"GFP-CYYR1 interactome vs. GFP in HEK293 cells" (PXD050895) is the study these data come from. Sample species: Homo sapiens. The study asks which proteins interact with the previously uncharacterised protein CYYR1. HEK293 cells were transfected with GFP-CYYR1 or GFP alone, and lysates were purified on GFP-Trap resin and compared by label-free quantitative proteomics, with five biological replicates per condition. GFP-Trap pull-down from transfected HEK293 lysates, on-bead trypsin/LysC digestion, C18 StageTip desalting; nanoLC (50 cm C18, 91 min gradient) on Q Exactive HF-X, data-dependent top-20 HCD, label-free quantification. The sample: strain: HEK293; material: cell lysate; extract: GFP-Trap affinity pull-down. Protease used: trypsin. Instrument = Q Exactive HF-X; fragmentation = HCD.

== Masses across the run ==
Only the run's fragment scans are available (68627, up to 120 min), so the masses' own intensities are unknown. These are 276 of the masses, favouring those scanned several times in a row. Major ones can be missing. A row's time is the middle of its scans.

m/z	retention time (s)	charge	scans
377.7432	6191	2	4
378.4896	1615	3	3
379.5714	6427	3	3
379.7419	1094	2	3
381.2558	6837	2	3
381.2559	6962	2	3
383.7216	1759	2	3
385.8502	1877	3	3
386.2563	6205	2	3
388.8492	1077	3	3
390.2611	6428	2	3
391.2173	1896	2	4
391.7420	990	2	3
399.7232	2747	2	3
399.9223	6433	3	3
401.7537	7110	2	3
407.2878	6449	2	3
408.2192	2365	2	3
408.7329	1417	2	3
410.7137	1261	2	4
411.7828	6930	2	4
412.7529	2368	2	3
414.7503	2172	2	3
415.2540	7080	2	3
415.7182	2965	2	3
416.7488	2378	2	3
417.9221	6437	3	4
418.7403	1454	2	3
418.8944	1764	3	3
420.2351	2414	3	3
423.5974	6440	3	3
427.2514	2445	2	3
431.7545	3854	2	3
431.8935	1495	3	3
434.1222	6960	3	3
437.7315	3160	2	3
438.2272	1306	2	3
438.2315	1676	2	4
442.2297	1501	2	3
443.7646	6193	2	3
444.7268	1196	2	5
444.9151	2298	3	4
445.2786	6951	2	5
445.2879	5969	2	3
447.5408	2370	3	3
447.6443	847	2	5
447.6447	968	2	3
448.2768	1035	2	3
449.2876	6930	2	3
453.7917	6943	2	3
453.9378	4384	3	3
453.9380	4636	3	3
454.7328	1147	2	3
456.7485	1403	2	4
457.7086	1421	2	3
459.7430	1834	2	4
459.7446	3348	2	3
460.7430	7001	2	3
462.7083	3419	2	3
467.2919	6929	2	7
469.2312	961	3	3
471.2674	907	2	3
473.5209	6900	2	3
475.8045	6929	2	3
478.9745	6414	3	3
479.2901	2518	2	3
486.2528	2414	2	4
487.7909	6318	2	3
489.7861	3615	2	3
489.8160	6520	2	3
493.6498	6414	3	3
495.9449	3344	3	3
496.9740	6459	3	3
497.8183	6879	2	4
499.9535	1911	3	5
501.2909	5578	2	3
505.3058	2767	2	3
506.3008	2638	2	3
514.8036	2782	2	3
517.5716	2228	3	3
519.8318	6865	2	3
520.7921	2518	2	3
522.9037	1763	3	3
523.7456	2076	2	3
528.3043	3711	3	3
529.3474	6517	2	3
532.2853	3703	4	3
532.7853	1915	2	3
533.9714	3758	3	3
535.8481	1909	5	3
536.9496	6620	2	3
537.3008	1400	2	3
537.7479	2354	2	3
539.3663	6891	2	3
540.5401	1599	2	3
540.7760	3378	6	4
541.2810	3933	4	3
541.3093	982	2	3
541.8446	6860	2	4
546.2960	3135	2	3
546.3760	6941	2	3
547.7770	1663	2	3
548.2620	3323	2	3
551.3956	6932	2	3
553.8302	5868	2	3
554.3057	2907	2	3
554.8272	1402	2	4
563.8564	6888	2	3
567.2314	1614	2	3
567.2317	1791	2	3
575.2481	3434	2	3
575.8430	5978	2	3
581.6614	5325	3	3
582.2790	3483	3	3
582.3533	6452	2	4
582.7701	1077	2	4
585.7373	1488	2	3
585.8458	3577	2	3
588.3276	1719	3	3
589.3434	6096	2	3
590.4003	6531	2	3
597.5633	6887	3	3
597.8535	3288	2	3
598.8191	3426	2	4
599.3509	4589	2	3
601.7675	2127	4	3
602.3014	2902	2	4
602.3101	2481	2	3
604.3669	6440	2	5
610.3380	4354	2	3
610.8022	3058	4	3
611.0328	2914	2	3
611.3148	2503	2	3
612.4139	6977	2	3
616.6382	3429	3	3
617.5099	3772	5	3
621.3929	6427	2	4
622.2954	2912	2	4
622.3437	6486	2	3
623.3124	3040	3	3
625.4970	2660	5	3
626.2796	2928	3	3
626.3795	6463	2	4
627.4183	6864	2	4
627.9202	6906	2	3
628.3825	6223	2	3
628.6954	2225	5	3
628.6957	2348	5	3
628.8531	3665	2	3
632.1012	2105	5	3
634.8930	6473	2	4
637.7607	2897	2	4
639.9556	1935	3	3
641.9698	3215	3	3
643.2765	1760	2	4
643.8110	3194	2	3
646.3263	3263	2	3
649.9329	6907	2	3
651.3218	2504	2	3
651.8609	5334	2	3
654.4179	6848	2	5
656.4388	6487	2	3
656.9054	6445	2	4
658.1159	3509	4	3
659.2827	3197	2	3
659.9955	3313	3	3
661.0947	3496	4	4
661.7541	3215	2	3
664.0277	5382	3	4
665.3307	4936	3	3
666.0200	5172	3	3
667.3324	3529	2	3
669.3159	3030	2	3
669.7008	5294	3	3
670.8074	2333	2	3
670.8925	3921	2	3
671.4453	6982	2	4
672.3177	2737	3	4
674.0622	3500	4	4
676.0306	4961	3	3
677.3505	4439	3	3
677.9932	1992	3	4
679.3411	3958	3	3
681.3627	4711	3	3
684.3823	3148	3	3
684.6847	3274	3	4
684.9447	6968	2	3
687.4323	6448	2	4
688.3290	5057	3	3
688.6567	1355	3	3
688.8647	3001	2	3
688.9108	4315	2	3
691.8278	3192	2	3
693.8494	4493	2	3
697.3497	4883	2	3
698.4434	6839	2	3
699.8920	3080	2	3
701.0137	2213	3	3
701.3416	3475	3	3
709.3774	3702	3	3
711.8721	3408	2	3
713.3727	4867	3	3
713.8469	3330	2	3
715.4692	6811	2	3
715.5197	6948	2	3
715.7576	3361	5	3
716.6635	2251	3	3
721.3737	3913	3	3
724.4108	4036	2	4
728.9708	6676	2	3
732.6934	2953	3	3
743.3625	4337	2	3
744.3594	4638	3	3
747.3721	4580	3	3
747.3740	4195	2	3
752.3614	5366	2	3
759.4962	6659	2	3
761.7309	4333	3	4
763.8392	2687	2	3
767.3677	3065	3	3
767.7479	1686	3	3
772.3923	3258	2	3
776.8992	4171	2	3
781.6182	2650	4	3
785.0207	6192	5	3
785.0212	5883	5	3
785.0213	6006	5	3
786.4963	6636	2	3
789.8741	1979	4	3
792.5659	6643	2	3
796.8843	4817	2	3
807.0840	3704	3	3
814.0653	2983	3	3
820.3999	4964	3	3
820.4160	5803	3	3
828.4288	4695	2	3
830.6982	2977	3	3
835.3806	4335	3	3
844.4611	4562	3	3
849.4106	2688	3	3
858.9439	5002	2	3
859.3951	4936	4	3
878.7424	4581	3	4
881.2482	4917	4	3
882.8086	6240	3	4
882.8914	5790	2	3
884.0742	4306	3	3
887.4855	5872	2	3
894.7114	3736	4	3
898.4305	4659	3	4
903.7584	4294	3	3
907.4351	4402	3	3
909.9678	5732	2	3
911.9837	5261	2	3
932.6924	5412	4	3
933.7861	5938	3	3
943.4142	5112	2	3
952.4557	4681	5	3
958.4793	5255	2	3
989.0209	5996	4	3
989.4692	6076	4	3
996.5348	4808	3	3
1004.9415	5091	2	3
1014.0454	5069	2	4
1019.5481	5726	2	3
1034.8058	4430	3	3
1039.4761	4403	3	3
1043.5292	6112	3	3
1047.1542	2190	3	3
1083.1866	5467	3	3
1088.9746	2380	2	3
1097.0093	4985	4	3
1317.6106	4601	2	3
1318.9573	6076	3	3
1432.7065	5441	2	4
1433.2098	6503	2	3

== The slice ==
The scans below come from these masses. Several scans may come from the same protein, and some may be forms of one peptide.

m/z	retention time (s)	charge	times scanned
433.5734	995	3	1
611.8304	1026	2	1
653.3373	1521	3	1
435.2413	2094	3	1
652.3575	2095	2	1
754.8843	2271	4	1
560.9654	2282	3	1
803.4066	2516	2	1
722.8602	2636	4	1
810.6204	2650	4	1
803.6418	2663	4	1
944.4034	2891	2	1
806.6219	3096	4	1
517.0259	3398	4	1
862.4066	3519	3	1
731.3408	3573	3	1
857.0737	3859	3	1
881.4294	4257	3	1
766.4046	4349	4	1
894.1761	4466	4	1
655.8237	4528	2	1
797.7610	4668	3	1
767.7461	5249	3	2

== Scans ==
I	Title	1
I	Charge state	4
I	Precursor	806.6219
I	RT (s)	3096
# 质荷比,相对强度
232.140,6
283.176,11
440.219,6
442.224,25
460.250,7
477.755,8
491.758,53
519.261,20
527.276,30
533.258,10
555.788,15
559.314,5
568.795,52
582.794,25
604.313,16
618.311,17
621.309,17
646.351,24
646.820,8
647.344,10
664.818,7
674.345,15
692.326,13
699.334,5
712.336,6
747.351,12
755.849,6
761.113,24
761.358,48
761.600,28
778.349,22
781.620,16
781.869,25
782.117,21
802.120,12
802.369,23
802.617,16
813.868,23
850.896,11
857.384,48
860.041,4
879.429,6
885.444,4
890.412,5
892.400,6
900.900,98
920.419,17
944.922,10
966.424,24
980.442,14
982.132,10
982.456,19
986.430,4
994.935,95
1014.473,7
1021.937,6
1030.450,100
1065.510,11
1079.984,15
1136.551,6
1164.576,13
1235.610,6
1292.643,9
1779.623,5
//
Potential peptides:
- LHAVDEELASSPVCMDSFQPMDDSLIAFR | low
Source protein: GON-4-like protein (GON4L, Q3T8J9), if the peptide is right
Peak labels: b19(2+) (1030.45), y10(2+) (582.79), b18(2+) (966.42), p-NH3(4+) (802.37), y28(4+) (778.35), p-NH3(4+) isotope (802.62), y19(2+) (1079.98), y10 (1164.58), p-H2O(4+) (802.12), b10 (1065.51), b10(2+) (533.26), y11 (1292.64), y11(2+) (646.82), b19-NH3(2+) (1021.94)

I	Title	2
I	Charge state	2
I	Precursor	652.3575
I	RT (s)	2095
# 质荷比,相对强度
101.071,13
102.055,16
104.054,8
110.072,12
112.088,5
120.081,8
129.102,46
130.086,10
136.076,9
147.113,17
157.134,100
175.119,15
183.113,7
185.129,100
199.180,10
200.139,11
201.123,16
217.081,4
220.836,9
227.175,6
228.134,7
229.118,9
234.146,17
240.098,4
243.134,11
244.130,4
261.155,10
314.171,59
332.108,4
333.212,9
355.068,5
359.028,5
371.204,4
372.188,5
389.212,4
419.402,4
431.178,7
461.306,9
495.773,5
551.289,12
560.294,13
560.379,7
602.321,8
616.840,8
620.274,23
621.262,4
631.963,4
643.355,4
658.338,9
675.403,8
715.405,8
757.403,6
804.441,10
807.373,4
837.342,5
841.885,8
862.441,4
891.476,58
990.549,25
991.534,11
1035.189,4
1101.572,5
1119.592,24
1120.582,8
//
Potential peptides:
- ALEVSEDVKVSK | very high
Source protein: Melanoma-associated antigen D2 (MAGED2, Q9UNF1)
Peak labels: a2 (157.13), b2 (185.13), b3 (314.17), y8 (891.48), y1-H2O (129.10), y9 (990.55), y10 (1119.59), y1 (147.11), y2 (234.15), int EV-CO (201.12), imm E (102.06), y10(2+) (560.29), y10-H2O(2+) (551.29), int LE (243.13), y7 (804.44), y1-NH3 (130.09), y4 (461.31), y3 (333.21), int EV (229.12), y11(2+) (616.84), y6 (675.40), int VSED (431.18), y5 (560.38), y10-H2O (1101.57), y9(2+) (495.77), p-H2O(2+) (643.36), int SED (332.11), int SE (217.08)
Likely co-fragmented peptide: M[Oxidation]SMKEVDEQM[Oxidation]LNVQNK [z=3] - y2 (261.16), y3 (389.21), y5 (602.32), y6 (715.41), b7 (837.34), y7 (862.44)

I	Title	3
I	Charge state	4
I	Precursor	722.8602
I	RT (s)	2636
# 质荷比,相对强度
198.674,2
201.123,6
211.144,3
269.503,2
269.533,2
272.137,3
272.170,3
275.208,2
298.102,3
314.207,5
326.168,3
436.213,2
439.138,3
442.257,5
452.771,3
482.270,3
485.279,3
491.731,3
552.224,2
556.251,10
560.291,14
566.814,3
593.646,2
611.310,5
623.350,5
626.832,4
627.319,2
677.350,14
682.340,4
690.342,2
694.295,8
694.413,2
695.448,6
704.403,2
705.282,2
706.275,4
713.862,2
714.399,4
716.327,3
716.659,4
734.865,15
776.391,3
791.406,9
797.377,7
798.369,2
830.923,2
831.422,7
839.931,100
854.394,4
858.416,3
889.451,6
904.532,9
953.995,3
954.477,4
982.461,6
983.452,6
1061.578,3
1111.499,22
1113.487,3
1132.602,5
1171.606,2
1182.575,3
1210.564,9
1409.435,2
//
Potential peptides:
- DRPLEADGQEVPLDTSGSQARPHLSGR | very high
Source protein: Calcium/calmodulin-dependent protein kinase kinase 2 (CAMKK2, Q96RR4)
Peak labels: y16(2+) (839.93), b10 (1111.50), y14(2+) (734.87), y13(2+) (677.35), y16(3+) (560.29), b10(2+) (556.25), b11 (1210.56), y15(2+) (791.41), y16-NH3(2+) (831.42), b7 (797.38), b9 (982.46), int LS (201.12), b5 (611.31), y12(2+) (626.83), b8 (854.39), y18(2+) (954.00), b9(2+) (491.73), int EVP (326.17), int PL (211.14), a11 (1182.58), b4 (482.27), b2 (272.14), y16-H2O(2+) (830.92)

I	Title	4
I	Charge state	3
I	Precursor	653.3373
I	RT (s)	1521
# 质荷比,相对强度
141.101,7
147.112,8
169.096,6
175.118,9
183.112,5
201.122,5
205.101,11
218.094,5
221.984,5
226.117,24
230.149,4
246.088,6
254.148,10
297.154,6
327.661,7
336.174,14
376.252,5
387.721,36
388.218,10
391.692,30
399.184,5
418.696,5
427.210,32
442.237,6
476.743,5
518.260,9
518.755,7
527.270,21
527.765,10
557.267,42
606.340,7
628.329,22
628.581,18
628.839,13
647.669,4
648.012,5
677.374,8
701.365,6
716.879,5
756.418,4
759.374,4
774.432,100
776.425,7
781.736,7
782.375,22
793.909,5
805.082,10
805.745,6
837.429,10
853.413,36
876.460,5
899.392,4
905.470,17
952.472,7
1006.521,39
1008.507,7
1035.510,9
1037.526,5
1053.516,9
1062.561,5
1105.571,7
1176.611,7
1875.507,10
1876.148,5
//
Potential peptides:
- KQNADPQAVTMPATETKK | very high
Source protein: Melanoma-associated antigen D2 (MAGED2, Q9UNF1)
Peak labels: y7 (774.43), b5 (557.27), y9 (1006.52), b8 (853.41), y7(2+) (387.72), b8(2+) (427.21), b7(2+) (391.69), int PQ (226.12), b7 (782.38), int PATETK (628.33), b10(2+) (527.27), y8 (905.47), b10-H2O(2+) (518.26), b10 (1053.52), b10-H2O (1035.51), y1 (147.11), y6 (677.37), y11 (1176.61), b9 (952.47), y10 (1105.57), y5 (606.34), int PA-CO (141.10), b6(2+) (327.66), b10-NH3(2+) (518.76), b4 (442.24), y13(2+) (701.37), int PA (169.10), int PQA (297.15), int VT (201.12), b8-NH3(2+) (418.70), int VT-H2O (183.11), b9(2+) (476.74), y3 (376.25), int PATE (399.18), p-NH3(3+) (647.67), int TK (230.15), y7-H2O (756.42)

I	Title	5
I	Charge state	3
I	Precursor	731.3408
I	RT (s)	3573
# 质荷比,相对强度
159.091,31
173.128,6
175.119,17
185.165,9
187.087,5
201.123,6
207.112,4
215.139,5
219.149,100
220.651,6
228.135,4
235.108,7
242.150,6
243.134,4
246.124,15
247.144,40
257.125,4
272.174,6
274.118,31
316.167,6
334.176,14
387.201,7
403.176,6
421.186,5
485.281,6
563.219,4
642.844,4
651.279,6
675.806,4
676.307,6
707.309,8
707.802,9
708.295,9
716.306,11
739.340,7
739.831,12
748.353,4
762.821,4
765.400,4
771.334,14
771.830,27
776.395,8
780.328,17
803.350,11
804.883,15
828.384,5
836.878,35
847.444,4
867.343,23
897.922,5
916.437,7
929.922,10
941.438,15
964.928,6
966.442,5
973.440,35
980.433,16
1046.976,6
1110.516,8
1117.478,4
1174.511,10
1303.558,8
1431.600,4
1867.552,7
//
Potential peptides:
- VFSWLQQEGHLSEEEM[Oxidation]AR | very high
Source protein: Trifunctional purine biosynthetic protein adenosine-3 (GART, P22102)
Peak labels: a2 (219.15), b2 (247.14), y16(2+) (973.44), y14(2+) (836.88), int SW (274.12), imm W (159.09), y13-NH3(2+) (771.83), y7 (867.34), y6 (780.33), y1 (175.12), y8 (980.43), y16-CH4SO(2+) (941.44), y14-CH4SO(2+) (804.88), int SW-CO (246.12), b3 (334.18), y13-H2O(2+) (771.33), y12(2+) (716.31), y7-CH4SO (803.35), y15(2+) (929.92), y10 (1174.51), y12-NH3(2+) (707.80), y10-CH4SO (1110.52), y12-H2O(2+) (707.31), y11 (1303.56), int SWL (387.20), y8-CH4SO (916.44), int FS (235.11), y17(2+) (1046.98), b3-H2O (316.17), y5 (651.28), int FSW-H2O (403.18), int LQ (242.15), int LS (201.12), b16-H2O(2+) (964.93), int LS-CO (173.13), y14-NH3(2+) (828.38), y15-CH4SO(2+) (897.92), int FSW (421.19), y9 (1117.48), y12 (1431.60), int QQ (257.13), int FS-CO (207.11)

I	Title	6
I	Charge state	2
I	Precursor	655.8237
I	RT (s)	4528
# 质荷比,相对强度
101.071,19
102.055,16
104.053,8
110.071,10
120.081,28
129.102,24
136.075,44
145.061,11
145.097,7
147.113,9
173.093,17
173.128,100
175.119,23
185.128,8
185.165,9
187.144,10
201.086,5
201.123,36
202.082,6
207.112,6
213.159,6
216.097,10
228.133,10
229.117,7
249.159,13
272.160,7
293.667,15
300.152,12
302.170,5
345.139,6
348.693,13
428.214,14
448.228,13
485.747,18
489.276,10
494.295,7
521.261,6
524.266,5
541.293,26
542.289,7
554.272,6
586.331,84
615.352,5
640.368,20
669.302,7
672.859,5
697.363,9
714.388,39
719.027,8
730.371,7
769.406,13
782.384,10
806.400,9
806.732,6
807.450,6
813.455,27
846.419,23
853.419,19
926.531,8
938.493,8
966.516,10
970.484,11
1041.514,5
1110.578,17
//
Potential peptides:
- SGAELALDYLCR | high
Source protein: Protein cholesin (CHLSN, Q9BRJ6)
Peak labels: imm Y (136.08), y1 (175.12), y7 (853.42), imm E (102.06), b2 (145.06), y6 (782.38), b3 (216.10), y8 (966.52), y5 (669.30), b4 (345.14), y4 (554.27)
Likely co-fragmented peptide: TVTAMDVVYALK [z=2] - y1 (147.11), b2 (201.12), b3 (302.17), y4 (494.30), y8 (938.49), y10 (1110.58)

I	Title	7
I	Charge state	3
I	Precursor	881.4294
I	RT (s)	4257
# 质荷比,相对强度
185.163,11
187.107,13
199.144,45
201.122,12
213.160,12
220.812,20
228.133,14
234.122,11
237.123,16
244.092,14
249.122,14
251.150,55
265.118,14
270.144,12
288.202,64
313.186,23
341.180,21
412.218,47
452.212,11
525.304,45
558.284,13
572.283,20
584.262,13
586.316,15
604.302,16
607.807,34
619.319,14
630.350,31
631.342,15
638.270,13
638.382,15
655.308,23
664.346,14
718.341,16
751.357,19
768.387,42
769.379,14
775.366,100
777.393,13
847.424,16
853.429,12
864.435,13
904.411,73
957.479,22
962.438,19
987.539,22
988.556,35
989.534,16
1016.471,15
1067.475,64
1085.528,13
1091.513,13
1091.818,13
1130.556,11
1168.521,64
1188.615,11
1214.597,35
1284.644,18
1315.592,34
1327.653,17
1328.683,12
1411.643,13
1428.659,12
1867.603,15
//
Potential peptides:
- VVTEKSPTDWALFTYEGNSNDIR | very high
Source protein: Drebrin-like protein (DBNL, Q9UJU6)
Peak labels: y7 (775.37), y8 (904.41), y10 (1168.52), y9 (1067.48), y2 (288.20), b2 (199.14), b11 (1214.60), b11(2+) (607.81), y11 (1315.59), int KSP (313.19), b9 (957.48), b10(2+) (572.28), y5 (604.30), y6 (718.34), int TY-CO (237.12), int FT (249.12), b12(2+) (664.35), int TY (265.12), y12-NH3 (1411.64), y12 (1428.66), int VT (201.12)

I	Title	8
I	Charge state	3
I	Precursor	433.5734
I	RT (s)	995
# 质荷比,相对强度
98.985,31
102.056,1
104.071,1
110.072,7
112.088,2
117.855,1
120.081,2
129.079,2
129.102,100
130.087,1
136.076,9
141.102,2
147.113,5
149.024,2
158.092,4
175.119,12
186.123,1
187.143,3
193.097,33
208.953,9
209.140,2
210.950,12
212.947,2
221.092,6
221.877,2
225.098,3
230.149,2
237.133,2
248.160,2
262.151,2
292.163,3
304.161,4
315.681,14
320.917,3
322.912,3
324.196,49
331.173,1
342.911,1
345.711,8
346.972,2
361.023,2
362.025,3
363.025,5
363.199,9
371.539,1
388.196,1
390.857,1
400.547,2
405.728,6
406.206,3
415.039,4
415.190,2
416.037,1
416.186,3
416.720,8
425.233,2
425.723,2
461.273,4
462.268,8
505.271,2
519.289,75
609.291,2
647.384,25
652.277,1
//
Potential peptides:
- VSHVADTKVNTK | high
Source protein: Melanoma-associated antigen D2 (MAGED2, Q9UNF1)
Peak labels: y1-H2O (129.10), y6(2+) (345.71), imm H (110.07), y1 (147.11), y4 (461.27), y2 (248.16), y2-H2O (230.15), y1-NH3 (130.09), y10(3+) (371.54)
Likely co-fragmented peptide: GYKGVTSR [z=2] - y1 (175.12), b2 (221.09), y2 (262.15), y3 (363.20), b4 (406.21), y4 (462.27), y5 (519.29), y6 (647.38)

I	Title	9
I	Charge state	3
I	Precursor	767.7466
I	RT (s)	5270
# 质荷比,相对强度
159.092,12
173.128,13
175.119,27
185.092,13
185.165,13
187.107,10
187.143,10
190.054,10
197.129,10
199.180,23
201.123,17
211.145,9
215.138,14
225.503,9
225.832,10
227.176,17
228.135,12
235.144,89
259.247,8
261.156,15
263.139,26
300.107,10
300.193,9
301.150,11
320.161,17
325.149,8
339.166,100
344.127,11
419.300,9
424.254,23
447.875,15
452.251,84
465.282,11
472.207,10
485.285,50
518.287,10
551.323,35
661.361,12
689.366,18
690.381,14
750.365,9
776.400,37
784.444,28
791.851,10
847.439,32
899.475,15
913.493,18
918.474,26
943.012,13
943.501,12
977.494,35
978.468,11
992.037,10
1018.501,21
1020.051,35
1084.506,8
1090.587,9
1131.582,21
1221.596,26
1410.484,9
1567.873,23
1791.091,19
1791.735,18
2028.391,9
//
Potential peptides:
- VYGPSTEPLLLLEEIEKENK | high
Source protein: NEDD4-binding protein 1 (N4BP1, O75113)
Peak labels: a2 (235.14), y18(2+) (1020.05), y13(2+) (784.44), b2 (263.14), y13 (1567.87), y9 (1131.58), y8 (1018.50), b3 (320.16), y2 (261.16), y16(2+) (943.01), y17(3+) (661.36), y4 (518.29)

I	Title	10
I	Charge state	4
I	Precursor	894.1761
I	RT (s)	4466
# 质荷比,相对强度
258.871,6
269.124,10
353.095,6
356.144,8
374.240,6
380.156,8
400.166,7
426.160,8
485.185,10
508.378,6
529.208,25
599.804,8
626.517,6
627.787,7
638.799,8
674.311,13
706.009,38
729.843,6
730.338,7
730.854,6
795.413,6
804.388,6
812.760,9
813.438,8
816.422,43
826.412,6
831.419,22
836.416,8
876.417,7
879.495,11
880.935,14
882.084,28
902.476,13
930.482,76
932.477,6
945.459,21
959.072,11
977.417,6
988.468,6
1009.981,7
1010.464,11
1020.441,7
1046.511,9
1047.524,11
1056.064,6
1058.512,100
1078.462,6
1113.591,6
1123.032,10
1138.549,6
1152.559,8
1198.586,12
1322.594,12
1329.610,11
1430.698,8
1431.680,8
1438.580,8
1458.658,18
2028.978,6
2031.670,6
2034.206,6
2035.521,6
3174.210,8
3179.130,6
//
Potential peptides:
- YPDRWIVPGGGMEPEEEPGGAAVREVYEEAGVK | high
Source protein: Diphosphoinositol polyphosphate phosphohydrolase 3-alpha (NUDT10, Q8NFP7) (or a close relative)
Peak labels: y20(2+) (1058.51), b7 (930.48), y16(2+) (816.42), y20(3+) (706.01), y26(3+) (882.08), int PGGGME (529.21), b6 (831.42), y18(2+) (945.46), b13 (1458.66), y17(2+) (880.94), b11 (1198.59), y26(2+) (1322.59), int PGGG (269.12), y21(2+) (1123.03), int EPEE (485.19), b11(2+) (599.80), int EPE (356.14), y19(2+) (1009.98), int PGGGM (400.17), b13(2+) (729.84), y4 (374.24)

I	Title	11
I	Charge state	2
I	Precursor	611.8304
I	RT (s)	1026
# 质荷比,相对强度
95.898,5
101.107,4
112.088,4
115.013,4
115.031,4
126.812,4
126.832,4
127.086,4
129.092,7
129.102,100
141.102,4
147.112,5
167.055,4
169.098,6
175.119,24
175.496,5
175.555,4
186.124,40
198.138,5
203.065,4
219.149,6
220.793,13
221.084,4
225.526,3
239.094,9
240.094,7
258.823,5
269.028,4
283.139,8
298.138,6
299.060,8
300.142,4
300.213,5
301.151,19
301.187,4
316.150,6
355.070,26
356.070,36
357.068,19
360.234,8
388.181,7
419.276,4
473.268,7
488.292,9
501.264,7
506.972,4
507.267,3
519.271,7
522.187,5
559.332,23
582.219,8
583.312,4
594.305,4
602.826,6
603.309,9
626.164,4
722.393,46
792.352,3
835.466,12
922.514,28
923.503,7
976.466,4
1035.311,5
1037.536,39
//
Potential peptides:
- GKDSLYAQGKR | very high
Source protein: Large ribosomal subunit protein eL42 (RPL36A, P83881)
Peak labels: y6 (722.39), b2 (186.12), y9 (1037.54), y8 (922.51), y1 (175.12), y5 (559.33), b3 (301.15), y7 (835.47), p-NH3(2+) (603.31), y4 (488.29), b3-H2O (283.14), y3 (360.23), b5 (501.26), a5 (473.27), y9(2+) (519.27), b4 (388.18), p-H2O(2+) (602.83), int DSL-H2O (298.14), b2-NH3 (169.10), int DSL (316.15), imm K (101.11), imm R-NH3 (112.09), int DS (203.07), y10(2+) (583.31)

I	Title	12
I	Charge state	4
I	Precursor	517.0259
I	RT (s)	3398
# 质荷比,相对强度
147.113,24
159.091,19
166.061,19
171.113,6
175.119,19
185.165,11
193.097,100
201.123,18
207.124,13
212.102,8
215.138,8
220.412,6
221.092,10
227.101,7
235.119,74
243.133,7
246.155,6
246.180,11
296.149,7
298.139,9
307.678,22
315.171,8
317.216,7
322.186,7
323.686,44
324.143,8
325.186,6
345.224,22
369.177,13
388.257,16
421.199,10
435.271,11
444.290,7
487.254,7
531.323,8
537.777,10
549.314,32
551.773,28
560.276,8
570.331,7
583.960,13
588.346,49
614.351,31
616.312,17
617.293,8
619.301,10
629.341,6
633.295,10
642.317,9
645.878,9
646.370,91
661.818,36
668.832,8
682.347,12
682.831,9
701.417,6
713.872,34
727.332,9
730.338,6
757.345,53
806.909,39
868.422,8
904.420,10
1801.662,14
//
Potential peptides:
- DIQQHKEEAWVIGSVVAR | high
Source protein: Trifunctional purine biosynthetic protein adenosine-3 (GART, P22102)
Peak labels: y6 (588.35), y3 (345.22), imm W (159.09), y1 (175.12), a2 (201.12), b10(2+) (633.30), b11(2+) (682.83), y5 (531.32), y4 (444.29), y6-H2O (570.33), y2 (246.16)

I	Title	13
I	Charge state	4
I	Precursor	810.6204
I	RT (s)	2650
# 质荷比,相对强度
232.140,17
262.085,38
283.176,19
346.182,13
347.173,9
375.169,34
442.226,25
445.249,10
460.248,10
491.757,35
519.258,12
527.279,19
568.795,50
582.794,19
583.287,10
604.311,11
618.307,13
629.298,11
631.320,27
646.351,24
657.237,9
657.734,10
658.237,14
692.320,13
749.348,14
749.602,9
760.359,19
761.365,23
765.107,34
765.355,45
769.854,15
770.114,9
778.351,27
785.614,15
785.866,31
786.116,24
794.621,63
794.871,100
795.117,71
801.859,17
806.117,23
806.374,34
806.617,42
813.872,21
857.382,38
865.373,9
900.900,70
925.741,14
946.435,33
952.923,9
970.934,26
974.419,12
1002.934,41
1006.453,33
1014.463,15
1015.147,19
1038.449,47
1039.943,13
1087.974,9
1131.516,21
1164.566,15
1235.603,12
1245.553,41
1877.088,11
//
Potential peptides:
- LHAVDEELASSPVCM[Oxidation]DSFQPMDDSLIAFR | low
Source protein: GON-4-like protein (GON4L, Q3T8J9), if the peptide is right
Peak labels: p-CH4SO(4+) isotope (794.87), p-CH4SO(4+) 2nd isotope (795.12), b17(2+) (900.90), p-CH4SO(4+) (794.62), b19(2+) (1038.45), p-NH3(4+) isotope (806.62), b16(2+) (857.38), p-NH3(4+) (806.37), p-H2O(4+) (806.12), y20(2+) (1131.52), y10(2+) (582.79), y10 (1164.57), b18(2+) (974.42), y19(2+) (1087.97)

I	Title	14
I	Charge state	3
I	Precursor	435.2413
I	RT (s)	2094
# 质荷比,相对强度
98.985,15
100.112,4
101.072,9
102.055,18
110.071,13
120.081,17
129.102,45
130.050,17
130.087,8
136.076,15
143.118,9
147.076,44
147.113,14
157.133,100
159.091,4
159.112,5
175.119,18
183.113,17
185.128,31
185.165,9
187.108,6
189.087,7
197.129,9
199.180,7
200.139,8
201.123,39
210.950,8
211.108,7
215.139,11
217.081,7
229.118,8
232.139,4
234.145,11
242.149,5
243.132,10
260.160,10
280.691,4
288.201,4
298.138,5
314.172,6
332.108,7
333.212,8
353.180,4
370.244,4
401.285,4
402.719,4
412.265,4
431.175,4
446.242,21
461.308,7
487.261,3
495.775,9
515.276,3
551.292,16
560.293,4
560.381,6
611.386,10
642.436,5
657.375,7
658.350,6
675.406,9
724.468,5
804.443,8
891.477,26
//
Same neutral mass as scan 2, at another charge and at about the same time. Recurring here: scan 2's y3, y4, y5, y6, y7, y8, y9(2+) and y10(2+).
Potential peptides:
- ALEVSEDVKVSK | very high
Source protein: Melanoma-associated antigen D2 (MAGED2, Q9UNF1)
Peak labels: a2 (157.13), y1-H2O (129.10), b2 (185.13), y8 (891.48), y8(2+) (446.24), imm E (102.06), y10-H2O(2+) (551.29), y1 (147.11), y2 (234.15), y9(2+) (495.78), y6 (675.41), y1-NH3 (130.09), y3 (333.21), y7 (804.44), int SED (332.11), y4 (461.31), b3 (314.17), y5 (560.38), y5(2+) (280.69), y10(2+) (560.29), int VSED (431.18), y9-NH3(2+) (487.26)

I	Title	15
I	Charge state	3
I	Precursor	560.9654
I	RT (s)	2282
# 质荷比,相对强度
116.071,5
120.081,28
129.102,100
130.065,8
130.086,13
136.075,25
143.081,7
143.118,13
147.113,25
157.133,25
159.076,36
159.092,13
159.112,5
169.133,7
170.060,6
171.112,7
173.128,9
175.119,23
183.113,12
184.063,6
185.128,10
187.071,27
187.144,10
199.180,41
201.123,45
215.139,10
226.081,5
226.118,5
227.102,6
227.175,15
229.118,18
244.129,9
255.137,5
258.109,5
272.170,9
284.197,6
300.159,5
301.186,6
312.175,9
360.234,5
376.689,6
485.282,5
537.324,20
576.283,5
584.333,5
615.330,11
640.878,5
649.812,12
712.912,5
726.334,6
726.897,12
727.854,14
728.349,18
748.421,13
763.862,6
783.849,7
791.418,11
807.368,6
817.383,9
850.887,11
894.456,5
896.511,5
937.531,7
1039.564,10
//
Potential peptides:
- LLGVFEQNQDPKHR | very high
Source protein: Diphosphoinositol polyphosphate phosphohydrolase 3-alpha (NUDT10, Q8NFP7)
Peak labels: a2 (199.18), imm F (120.08), y1 (175.12), y4 (537.32), y12(2+) isotope (728.35), b2 (227.18), y12(2+) (727.85), y10(2+) (649.81), y2 (312.18), b3 (284.20), y7 (894.46), y9(2+) (576.28)

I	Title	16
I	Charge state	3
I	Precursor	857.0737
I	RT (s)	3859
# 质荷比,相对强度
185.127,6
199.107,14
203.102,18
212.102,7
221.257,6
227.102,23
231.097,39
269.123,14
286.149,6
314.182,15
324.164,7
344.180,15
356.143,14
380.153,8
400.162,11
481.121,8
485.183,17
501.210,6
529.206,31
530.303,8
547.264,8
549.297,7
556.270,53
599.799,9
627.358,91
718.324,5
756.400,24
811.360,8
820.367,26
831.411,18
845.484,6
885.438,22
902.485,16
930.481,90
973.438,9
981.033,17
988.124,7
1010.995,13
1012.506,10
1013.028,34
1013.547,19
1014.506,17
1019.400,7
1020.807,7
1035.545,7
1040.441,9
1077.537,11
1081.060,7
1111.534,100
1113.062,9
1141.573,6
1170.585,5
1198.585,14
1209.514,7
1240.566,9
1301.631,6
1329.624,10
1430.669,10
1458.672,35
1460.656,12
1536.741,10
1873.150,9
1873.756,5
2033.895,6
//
Compared with scan 10, this peptide measures about 1004.48 Da lighter. The peaks in common include scan 10's b6, b7, b11, b11(2+) and b13. Moved by the same mass, divided by the ion's charge: that scan's y16(2+) to 314.18 (y7(2+) here), y20(2+) to 556.27 (y11(2+) here), y26(2+) to 820.37 (y17(2+) here).
Potential peptides:
- YPDRWIVPGGGMEPEEEPGGAAVR | high
Source protein: Diphosphoinositol polyphosphate phosphohydrolase 3-alpha (NUDT10, Q8NFP7) (or a close relative)
Peak labels: y11 (1111.53), y7 (627.36), b7 (930.48), y11(2+) (556.27), b13 (1458.67), int PGGGME (529.21), y17(2+) (820.37), y8 (756.40), int EP (227.10), y9 (885.44), b6 (831.41), int EPEE (485.18), a7 (902.49), y7(2+) (314.18), int EP-CO (199.11), b11 (1198.59), int PGGG (269.12), int EPE (356.14), int PGGGM (400.16), b12 (1329.62), b19-NH3(2+) (1040.44), y12 (1240.57), b11(2+) (599.80), y6 (530.30), y11-H2O(2+) (547.26), y17-H2O(2+) (811.36), int PGG (212.10), a12 (1301.63), b10 (1141.57), b5 (718.32)

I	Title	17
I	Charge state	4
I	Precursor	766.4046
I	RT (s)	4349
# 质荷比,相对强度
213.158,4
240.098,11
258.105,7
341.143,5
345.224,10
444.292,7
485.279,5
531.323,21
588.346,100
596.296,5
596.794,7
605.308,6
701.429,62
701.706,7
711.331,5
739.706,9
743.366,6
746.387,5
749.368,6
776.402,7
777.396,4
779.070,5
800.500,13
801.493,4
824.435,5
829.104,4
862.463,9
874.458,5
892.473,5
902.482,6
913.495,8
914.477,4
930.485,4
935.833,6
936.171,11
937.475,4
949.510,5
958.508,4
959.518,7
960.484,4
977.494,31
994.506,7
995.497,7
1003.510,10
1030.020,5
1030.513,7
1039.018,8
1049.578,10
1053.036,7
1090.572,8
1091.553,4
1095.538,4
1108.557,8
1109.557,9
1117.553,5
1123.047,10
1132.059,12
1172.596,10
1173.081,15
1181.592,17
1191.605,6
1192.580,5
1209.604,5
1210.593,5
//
Against scan 12, this peptide measures about 997.51 Da heavier. Shared peaks include scan 12's y3, y4, y5 and y6. Shifted by that mass, divided by the ion's charge: that scan's b10(2+) to 1132.06 (b18(2+) here), b11(2+) to 1181.59 (b19(2+) here).
Potential peptides:
- EQTEQILRDIQQHKEEAWVIGSVVAR | high
Source protein: Trifunctional purine biosynthetic protein adenosine-3 (GART, P22102)
Peak labels: y6 (588.35), y7 (701.43), y5 (531.32), b19(2+) (1181.59), b19-NH3(2+) (1173.08), y8 (800.50), b18(2+) (1132.06), y24(3+) isotope (936.17), b2-H2O (240.10), b18-H2O(2+) (1123.05), y3 (345.22), b19-H2O(2+) (1172.60), b17(2+) (1039.02), b17-NH3(2+) (1030.51), y4 (444.29), b2 (258.11), y24(3+) (935.83), b10-NH3(2+) (605.31), b10-NH3 (1209.60), b17-H2O(2+) (1030.02), b14(2+) (874.46), b6-H2O (711.33), y9-NH3(2+) (485.28), b3-H2O (341.14), int VI (213.16), b9-H2O (1095.54)
Likely co-fragmented peptide: IITHPNFNGNTLDNDIM[Oxidation]LIK [z=3] - y7 (862.46), y8 (977.49), b9 (994.51), b10 (1108.56)

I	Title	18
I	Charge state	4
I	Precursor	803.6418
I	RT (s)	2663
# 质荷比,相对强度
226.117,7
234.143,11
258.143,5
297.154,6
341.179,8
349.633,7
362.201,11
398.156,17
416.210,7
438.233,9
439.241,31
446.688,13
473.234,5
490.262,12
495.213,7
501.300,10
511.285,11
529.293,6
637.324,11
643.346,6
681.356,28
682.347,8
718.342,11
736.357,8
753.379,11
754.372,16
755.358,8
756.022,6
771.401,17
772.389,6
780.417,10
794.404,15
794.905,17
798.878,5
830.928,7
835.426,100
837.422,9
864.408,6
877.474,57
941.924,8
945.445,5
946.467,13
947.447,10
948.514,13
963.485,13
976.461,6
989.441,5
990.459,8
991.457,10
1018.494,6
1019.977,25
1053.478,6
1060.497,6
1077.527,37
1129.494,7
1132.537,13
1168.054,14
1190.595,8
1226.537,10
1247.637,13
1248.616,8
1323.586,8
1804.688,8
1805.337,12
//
Potential peptides:
- ASGANYSFHKESGRFQDVGPQAPVGSVYQK | high
Source protein: Drebrin-like protein (DBNL, Q9UJU6)
Peak labels: y8 (877.47), y8(2+) (439.24), y6 (681.36), b19(2+) (1019.98), b22(2+) (1168.05), y9 (948.51), b21(2+) (1132.54), y7 (780.42), b18(2+) (991.46), y3 (438.23), b17(2+) (941.92), y6(2+) (341.18), b21(3+) (755.36), y28(3+) (1018.49), int PQA (297.15), y2-NH3 (258.14)
Likely co-fragmented peptide: LGTSGLNQPTFQQSK [z=2] - y2 (234.14), y3 (362.20), b5 (416.21), y4 (490.26), b6 (529.29), y5 (637.32), b8 (771.40), y7 (835.43), y8 (963.49), y9 (1077.53), y11 (1247.64)

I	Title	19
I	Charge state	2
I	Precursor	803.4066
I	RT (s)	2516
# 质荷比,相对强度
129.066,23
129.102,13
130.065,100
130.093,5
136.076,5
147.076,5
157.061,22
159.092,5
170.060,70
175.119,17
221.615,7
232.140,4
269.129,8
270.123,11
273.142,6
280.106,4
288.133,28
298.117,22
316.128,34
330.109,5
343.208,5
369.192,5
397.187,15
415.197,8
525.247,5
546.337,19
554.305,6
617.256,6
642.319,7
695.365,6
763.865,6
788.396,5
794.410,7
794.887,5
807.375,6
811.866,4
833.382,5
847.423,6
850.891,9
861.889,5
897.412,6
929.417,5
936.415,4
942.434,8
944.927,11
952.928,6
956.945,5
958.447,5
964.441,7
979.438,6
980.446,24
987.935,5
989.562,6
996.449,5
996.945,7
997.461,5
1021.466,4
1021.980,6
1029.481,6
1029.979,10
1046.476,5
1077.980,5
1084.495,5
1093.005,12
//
Potential peptides:
- SEREDEVLLVSSSR | high
Source protein: Diphosphoinositol polyphosphate phosphohydrolase 3-alpha (NUDT10, Q8NFP7) (or a close relative)
Peak labels: y1 (175.12), p-H2O(2+) (794.41), y12(2+) (695.37), b5 (617.26), y9 (989.56), p-NH3(2+) (794.89), b8 (958.45)

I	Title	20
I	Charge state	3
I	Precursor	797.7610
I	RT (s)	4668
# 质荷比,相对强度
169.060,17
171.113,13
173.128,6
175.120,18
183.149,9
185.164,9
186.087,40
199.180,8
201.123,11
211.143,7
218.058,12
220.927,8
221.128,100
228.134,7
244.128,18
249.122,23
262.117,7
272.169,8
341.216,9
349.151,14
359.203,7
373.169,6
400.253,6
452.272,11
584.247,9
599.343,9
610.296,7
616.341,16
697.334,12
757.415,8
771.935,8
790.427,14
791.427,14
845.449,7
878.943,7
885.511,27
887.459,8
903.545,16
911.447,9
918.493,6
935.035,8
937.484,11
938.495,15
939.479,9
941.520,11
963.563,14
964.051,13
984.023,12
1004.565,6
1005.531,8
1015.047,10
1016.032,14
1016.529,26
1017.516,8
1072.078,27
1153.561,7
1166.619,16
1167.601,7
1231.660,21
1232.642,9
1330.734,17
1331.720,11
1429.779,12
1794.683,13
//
Potential peptides:
- TFNCGVGAVLVVSKEQTEQILR | very high
Source protein: Trifunctional purine biosynthetic protein adenosine-3 (GART, P22102)
Peak labels: a2 (221.13), y20(2+) (1072.08), y16(2+) (885.51), y8 (1016.53), b2 (249.12), y10 (1231.66), y1 (175.12), y11 (1330.73), y10(2+) (616.34), y18(2+) (963.56), y12 (1429.78), y19(2+) (1015.05), int GAVL (341.22), y13(2+) (771.94), y17(2+) (935.04), int VGA (228.13)

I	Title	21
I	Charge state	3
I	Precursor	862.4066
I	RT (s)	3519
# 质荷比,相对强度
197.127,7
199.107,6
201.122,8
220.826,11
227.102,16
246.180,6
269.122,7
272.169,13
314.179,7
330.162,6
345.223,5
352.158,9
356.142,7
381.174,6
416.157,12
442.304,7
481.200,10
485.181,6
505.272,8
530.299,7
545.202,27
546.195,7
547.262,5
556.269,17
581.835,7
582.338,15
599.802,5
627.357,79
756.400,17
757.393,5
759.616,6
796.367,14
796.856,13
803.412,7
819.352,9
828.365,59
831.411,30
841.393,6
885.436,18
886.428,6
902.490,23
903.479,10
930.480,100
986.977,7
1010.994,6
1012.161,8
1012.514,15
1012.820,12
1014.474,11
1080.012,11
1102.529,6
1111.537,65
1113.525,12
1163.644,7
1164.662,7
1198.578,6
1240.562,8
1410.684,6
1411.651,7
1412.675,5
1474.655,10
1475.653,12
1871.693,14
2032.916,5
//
Compared with scan 16, this peptide measures about 16.00 Da heavier. Shared peaks include scan 16's y6, y7, y7(2+), y8, y9, y11, y11(2+) and y12. Moved by the same mass, divided by the ion's charge: scan 16's b13 to 1474.66, y17(2+) to 828.37.
Potential peptides:
- YPDRWIVPGGGM[Oxidation]EPEEEPGGAAVR | high
Source protein: Diphosphoinositol polyphosphate phosphohydrolase 3-alpha (NUDT10, Q8NFP7) (or a close relative)
Peak labels: b7 (930.48), y7 (627.36), y11 (1111.54), y17(2+) (828.37), b6 (831.41), int PGGGM[Oxidation]E (545.20), y9 (885.44), y8 (756.40), y11(2+) (556.27), int EP (227.10), y17-CH4SO(2+) (796.37), b13 isotope (1475.65), int PGGGM[Oxidation] (416.16), y10 (1014.47), b13 (1474.66), y17-H2O(2+) (819.35), y12 (1240.56), b8-H2O(2+) (505.27), y7(2+) (314.18), a6 (803.41), int EPE (356.14), int VP (197.13), y6 (530.30), int PGGG (269.12), int EP-CO (199.11), b11 (1198.58), y11-H2O(2+) (547.26), b11(2+) (599.80), y3 (345.22)

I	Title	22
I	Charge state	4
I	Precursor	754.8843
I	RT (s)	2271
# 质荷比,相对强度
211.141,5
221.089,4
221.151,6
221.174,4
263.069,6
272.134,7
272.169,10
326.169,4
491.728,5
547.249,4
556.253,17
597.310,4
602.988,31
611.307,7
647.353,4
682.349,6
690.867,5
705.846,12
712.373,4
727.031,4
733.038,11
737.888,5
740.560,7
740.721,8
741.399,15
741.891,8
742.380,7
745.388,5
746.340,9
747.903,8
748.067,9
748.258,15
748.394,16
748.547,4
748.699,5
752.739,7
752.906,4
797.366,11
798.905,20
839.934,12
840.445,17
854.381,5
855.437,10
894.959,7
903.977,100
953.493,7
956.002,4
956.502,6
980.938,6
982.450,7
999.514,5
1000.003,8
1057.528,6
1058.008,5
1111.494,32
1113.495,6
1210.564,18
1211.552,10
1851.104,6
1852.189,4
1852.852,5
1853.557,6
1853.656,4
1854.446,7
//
Against scan 3, the neutral mass is about 128.10 Da heavier. Shared peaks include scan 3's b5, b7, b8, b9, b9(2+), b10, b10(2+) and b11. Shifted by that mass, divided by the ion's charge: scan 3's y12(2+) to 690.87 (y13(2+) here), y13(2+) to 741.40 (y14(2+) here), y14(2+) to 798.91 (y15(2+) here), y15(2+) to 855.44 (y16(2+) here), y16(2+) to 903.98 (y17(2+) here).
Potential peptides:
- DRPLEADGQEVPLDTSGSQARPHLSGRK | high
Source protein: Calcium/calmodulin-dependent protein kinase kinase 2 (CAMKK2, Q96RR4)
Peak labels: y17(2+) (903.98), b10 (1111.49), y17(3+) (602.99), y15(2+) (798.91), b11 (1210.56), b10(2+) (556.25), y14(2+) (741.40), b7 (797.37), y16(2+) (855.44), y5-NH3(2+) (272.17), y21(3+) (740.72), b9 (982.45), b5 (611.31), b2 (272.13), y18(2+) (953.49), y17-H2O(2+) (894.96), b6 (682.35), b8 (854.38), int PL (211.14), y13(2+) (690.87), b9(2+) (491.73), b10-H2O(2+) (547.25), y12(2+) (647.35), int EVP (326.17)

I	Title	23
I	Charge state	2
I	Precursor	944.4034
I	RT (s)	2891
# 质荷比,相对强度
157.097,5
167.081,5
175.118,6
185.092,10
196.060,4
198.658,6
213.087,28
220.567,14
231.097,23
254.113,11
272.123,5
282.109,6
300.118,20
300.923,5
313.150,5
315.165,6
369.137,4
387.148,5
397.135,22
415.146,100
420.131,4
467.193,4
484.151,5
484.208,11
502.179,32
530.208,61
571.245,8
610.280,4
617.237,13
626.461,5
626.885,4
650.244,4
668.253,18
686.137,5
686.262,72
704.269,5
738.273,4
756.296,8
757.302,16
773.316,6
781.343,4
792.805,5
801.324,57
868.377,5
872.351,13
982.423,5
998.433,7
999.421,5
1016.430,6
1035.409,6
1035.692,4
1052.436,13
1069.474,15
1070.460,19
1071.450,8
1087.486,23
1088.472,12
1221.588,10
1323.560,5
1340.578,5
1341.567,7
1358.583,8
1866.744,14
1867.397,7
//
Potential peptides:
- LGGSPTNGNSMAPSSPDSDP | high
Source protein: Diphosphoinositol polyphosphate phosphohydrolase 3-alpha (NUDT10, Q8NFP7) (or a close relative)
Peak labels: y4-H2O (415.15), y7-H2O (686.26), y5 (530.21), y8 (801.32), y2-H2O (213.09), y2 (231.10), b12 (1087.49), y3-H2O (300.12), b12-NH3 (1070.46), b12-H2O (1069.47), y6 (617.24), y9 (872.35), int PSS-H2O (254.11), int SP (185.09), b15 (1358.58), int PTNGNS (571.25), b15-NH3 (1341.57), b11-H2O (998.43), b4 (315.17), b11 (1016.43), int SP-H2O (167.08), int SSPD (387.15), int PTN (313.15), b11-NH3 (999.42), int PSS (272.12), y7 (704.27), b10-NH3 (868.38), b15-H2O (1340.58), int SP-CO (157.10), b7-NH3 (610.28), b9-NH3 (781.34)

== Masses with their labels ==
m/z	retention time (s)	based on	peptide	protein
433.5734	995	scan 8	VSHVADTKVNTK	MAGED2
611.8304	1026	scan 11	GKDSLYAQGKR	RPL36A
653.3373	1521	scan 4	KQNADPQAVTMPATETKK	MAGED2
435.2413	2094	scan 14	ALEVSEDVKVSK	MAGED2
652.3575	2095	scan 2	ALEVSEDVKVSK	MAGED2
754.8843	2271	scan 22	DRPLEADGQEVPLDTSGSQARPHLSGRK	CAMKK2
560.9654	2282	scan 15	LLGVFEQNQDPKHR	NUDT10
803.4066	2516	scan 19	SEREDEVLLVSSSR	NUDT10 (or a close relative)
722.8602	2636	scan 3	DRPLEADGQEVPLDTSGSQARPHLSGR	CAMKK2
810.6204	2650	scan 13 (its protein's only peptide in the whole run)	LHAVDEELASSPVCM[Oxidation]DSFQPMDDSLIAFR (only a guess)	GON4L, if the peptide is right (rests on one peptide)
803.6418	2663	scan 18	ASGANYSFHKESGRFQDVGPQAPVGSVYQK	DBNL
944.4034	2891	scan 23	LGGSPTNGNSMAPSSPDSDP	NUDT10 (or a close relative)
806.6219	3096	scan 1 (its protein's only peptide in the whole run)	LHAVDEELASSPVCMDSFQPMDDSLIAFR (uncertain)	GON4L, if the peptide is right (rests on one peptide)
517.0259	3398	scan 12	DIQQHKEEAWVIGSVVAR	GART
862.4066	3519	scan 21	YPDRWIVPGGGM[Oxidation]EPEEEPGGAAVR	NUDT10 (or a close relative)
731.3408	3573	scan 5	VFSWLQQEGHLSEEEM[Oxidation]AR	GART
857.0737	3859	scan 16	YPDRWIVPGGGMEPEEEPGGAAVR	NUDT10 (or a close relative)
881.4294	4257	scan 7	VVTEKSPTDWALFTYEGNSNDIR	DBNL
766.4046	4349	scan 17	EQTEQILRDIQQHKEEAWVIGSVVAR	GART
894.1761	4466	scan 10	YPDRWIVPGGGMEPEEEPGGAAVREVYEEAGVK	NUDT10 (or a close relative)
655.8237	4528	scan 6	SGAELALDYLCR	CHLSN
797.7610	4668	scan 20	TFNCGVGAVLVVSKEQTEQILR	GART
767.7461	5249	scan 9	VYGPSTEPLLLLEEIEKENK	N4BP1

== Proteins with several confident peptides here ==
- Scans 2, 4, 8 and 14: 3 peptides of Melanoma-associated antigen D2 (MAGED2, Q9UNF1). These scans cover residues 48-59 and 108-137 of its 606 residues.
- Scans 3 and 22: 2 peptides of Calcium/calmodulin-dependent protein kinase kinase 2 (CAMKK2, Q96RR4). These scans cover residues 71-98 of its 588 residues.
- Scans 5, 12, 17 and 20: 4 peptides of Trifunctional purine biosynthetic protein adenosine-3 (GART, P22102). These scans cover residues 712-769 of its 1010 residues.
- Scans 7 and 18: 2 peptides of Drebrin-like protein (DBNL, Q9UJU6). These scans cover residues 19-41 and 135-164 of its 430 residues.
- Scans 10, 15, 16, 19, 21 and 23: 5 peptides of Diphosphoinositol polyphosphate phosphohydrolase 3-alpha (NUDT10, Q8NFP7). These scans cover residues 27-73, 79-92 and 145-164 of its 164 residues. 4 of the peptides could also come from a close relative.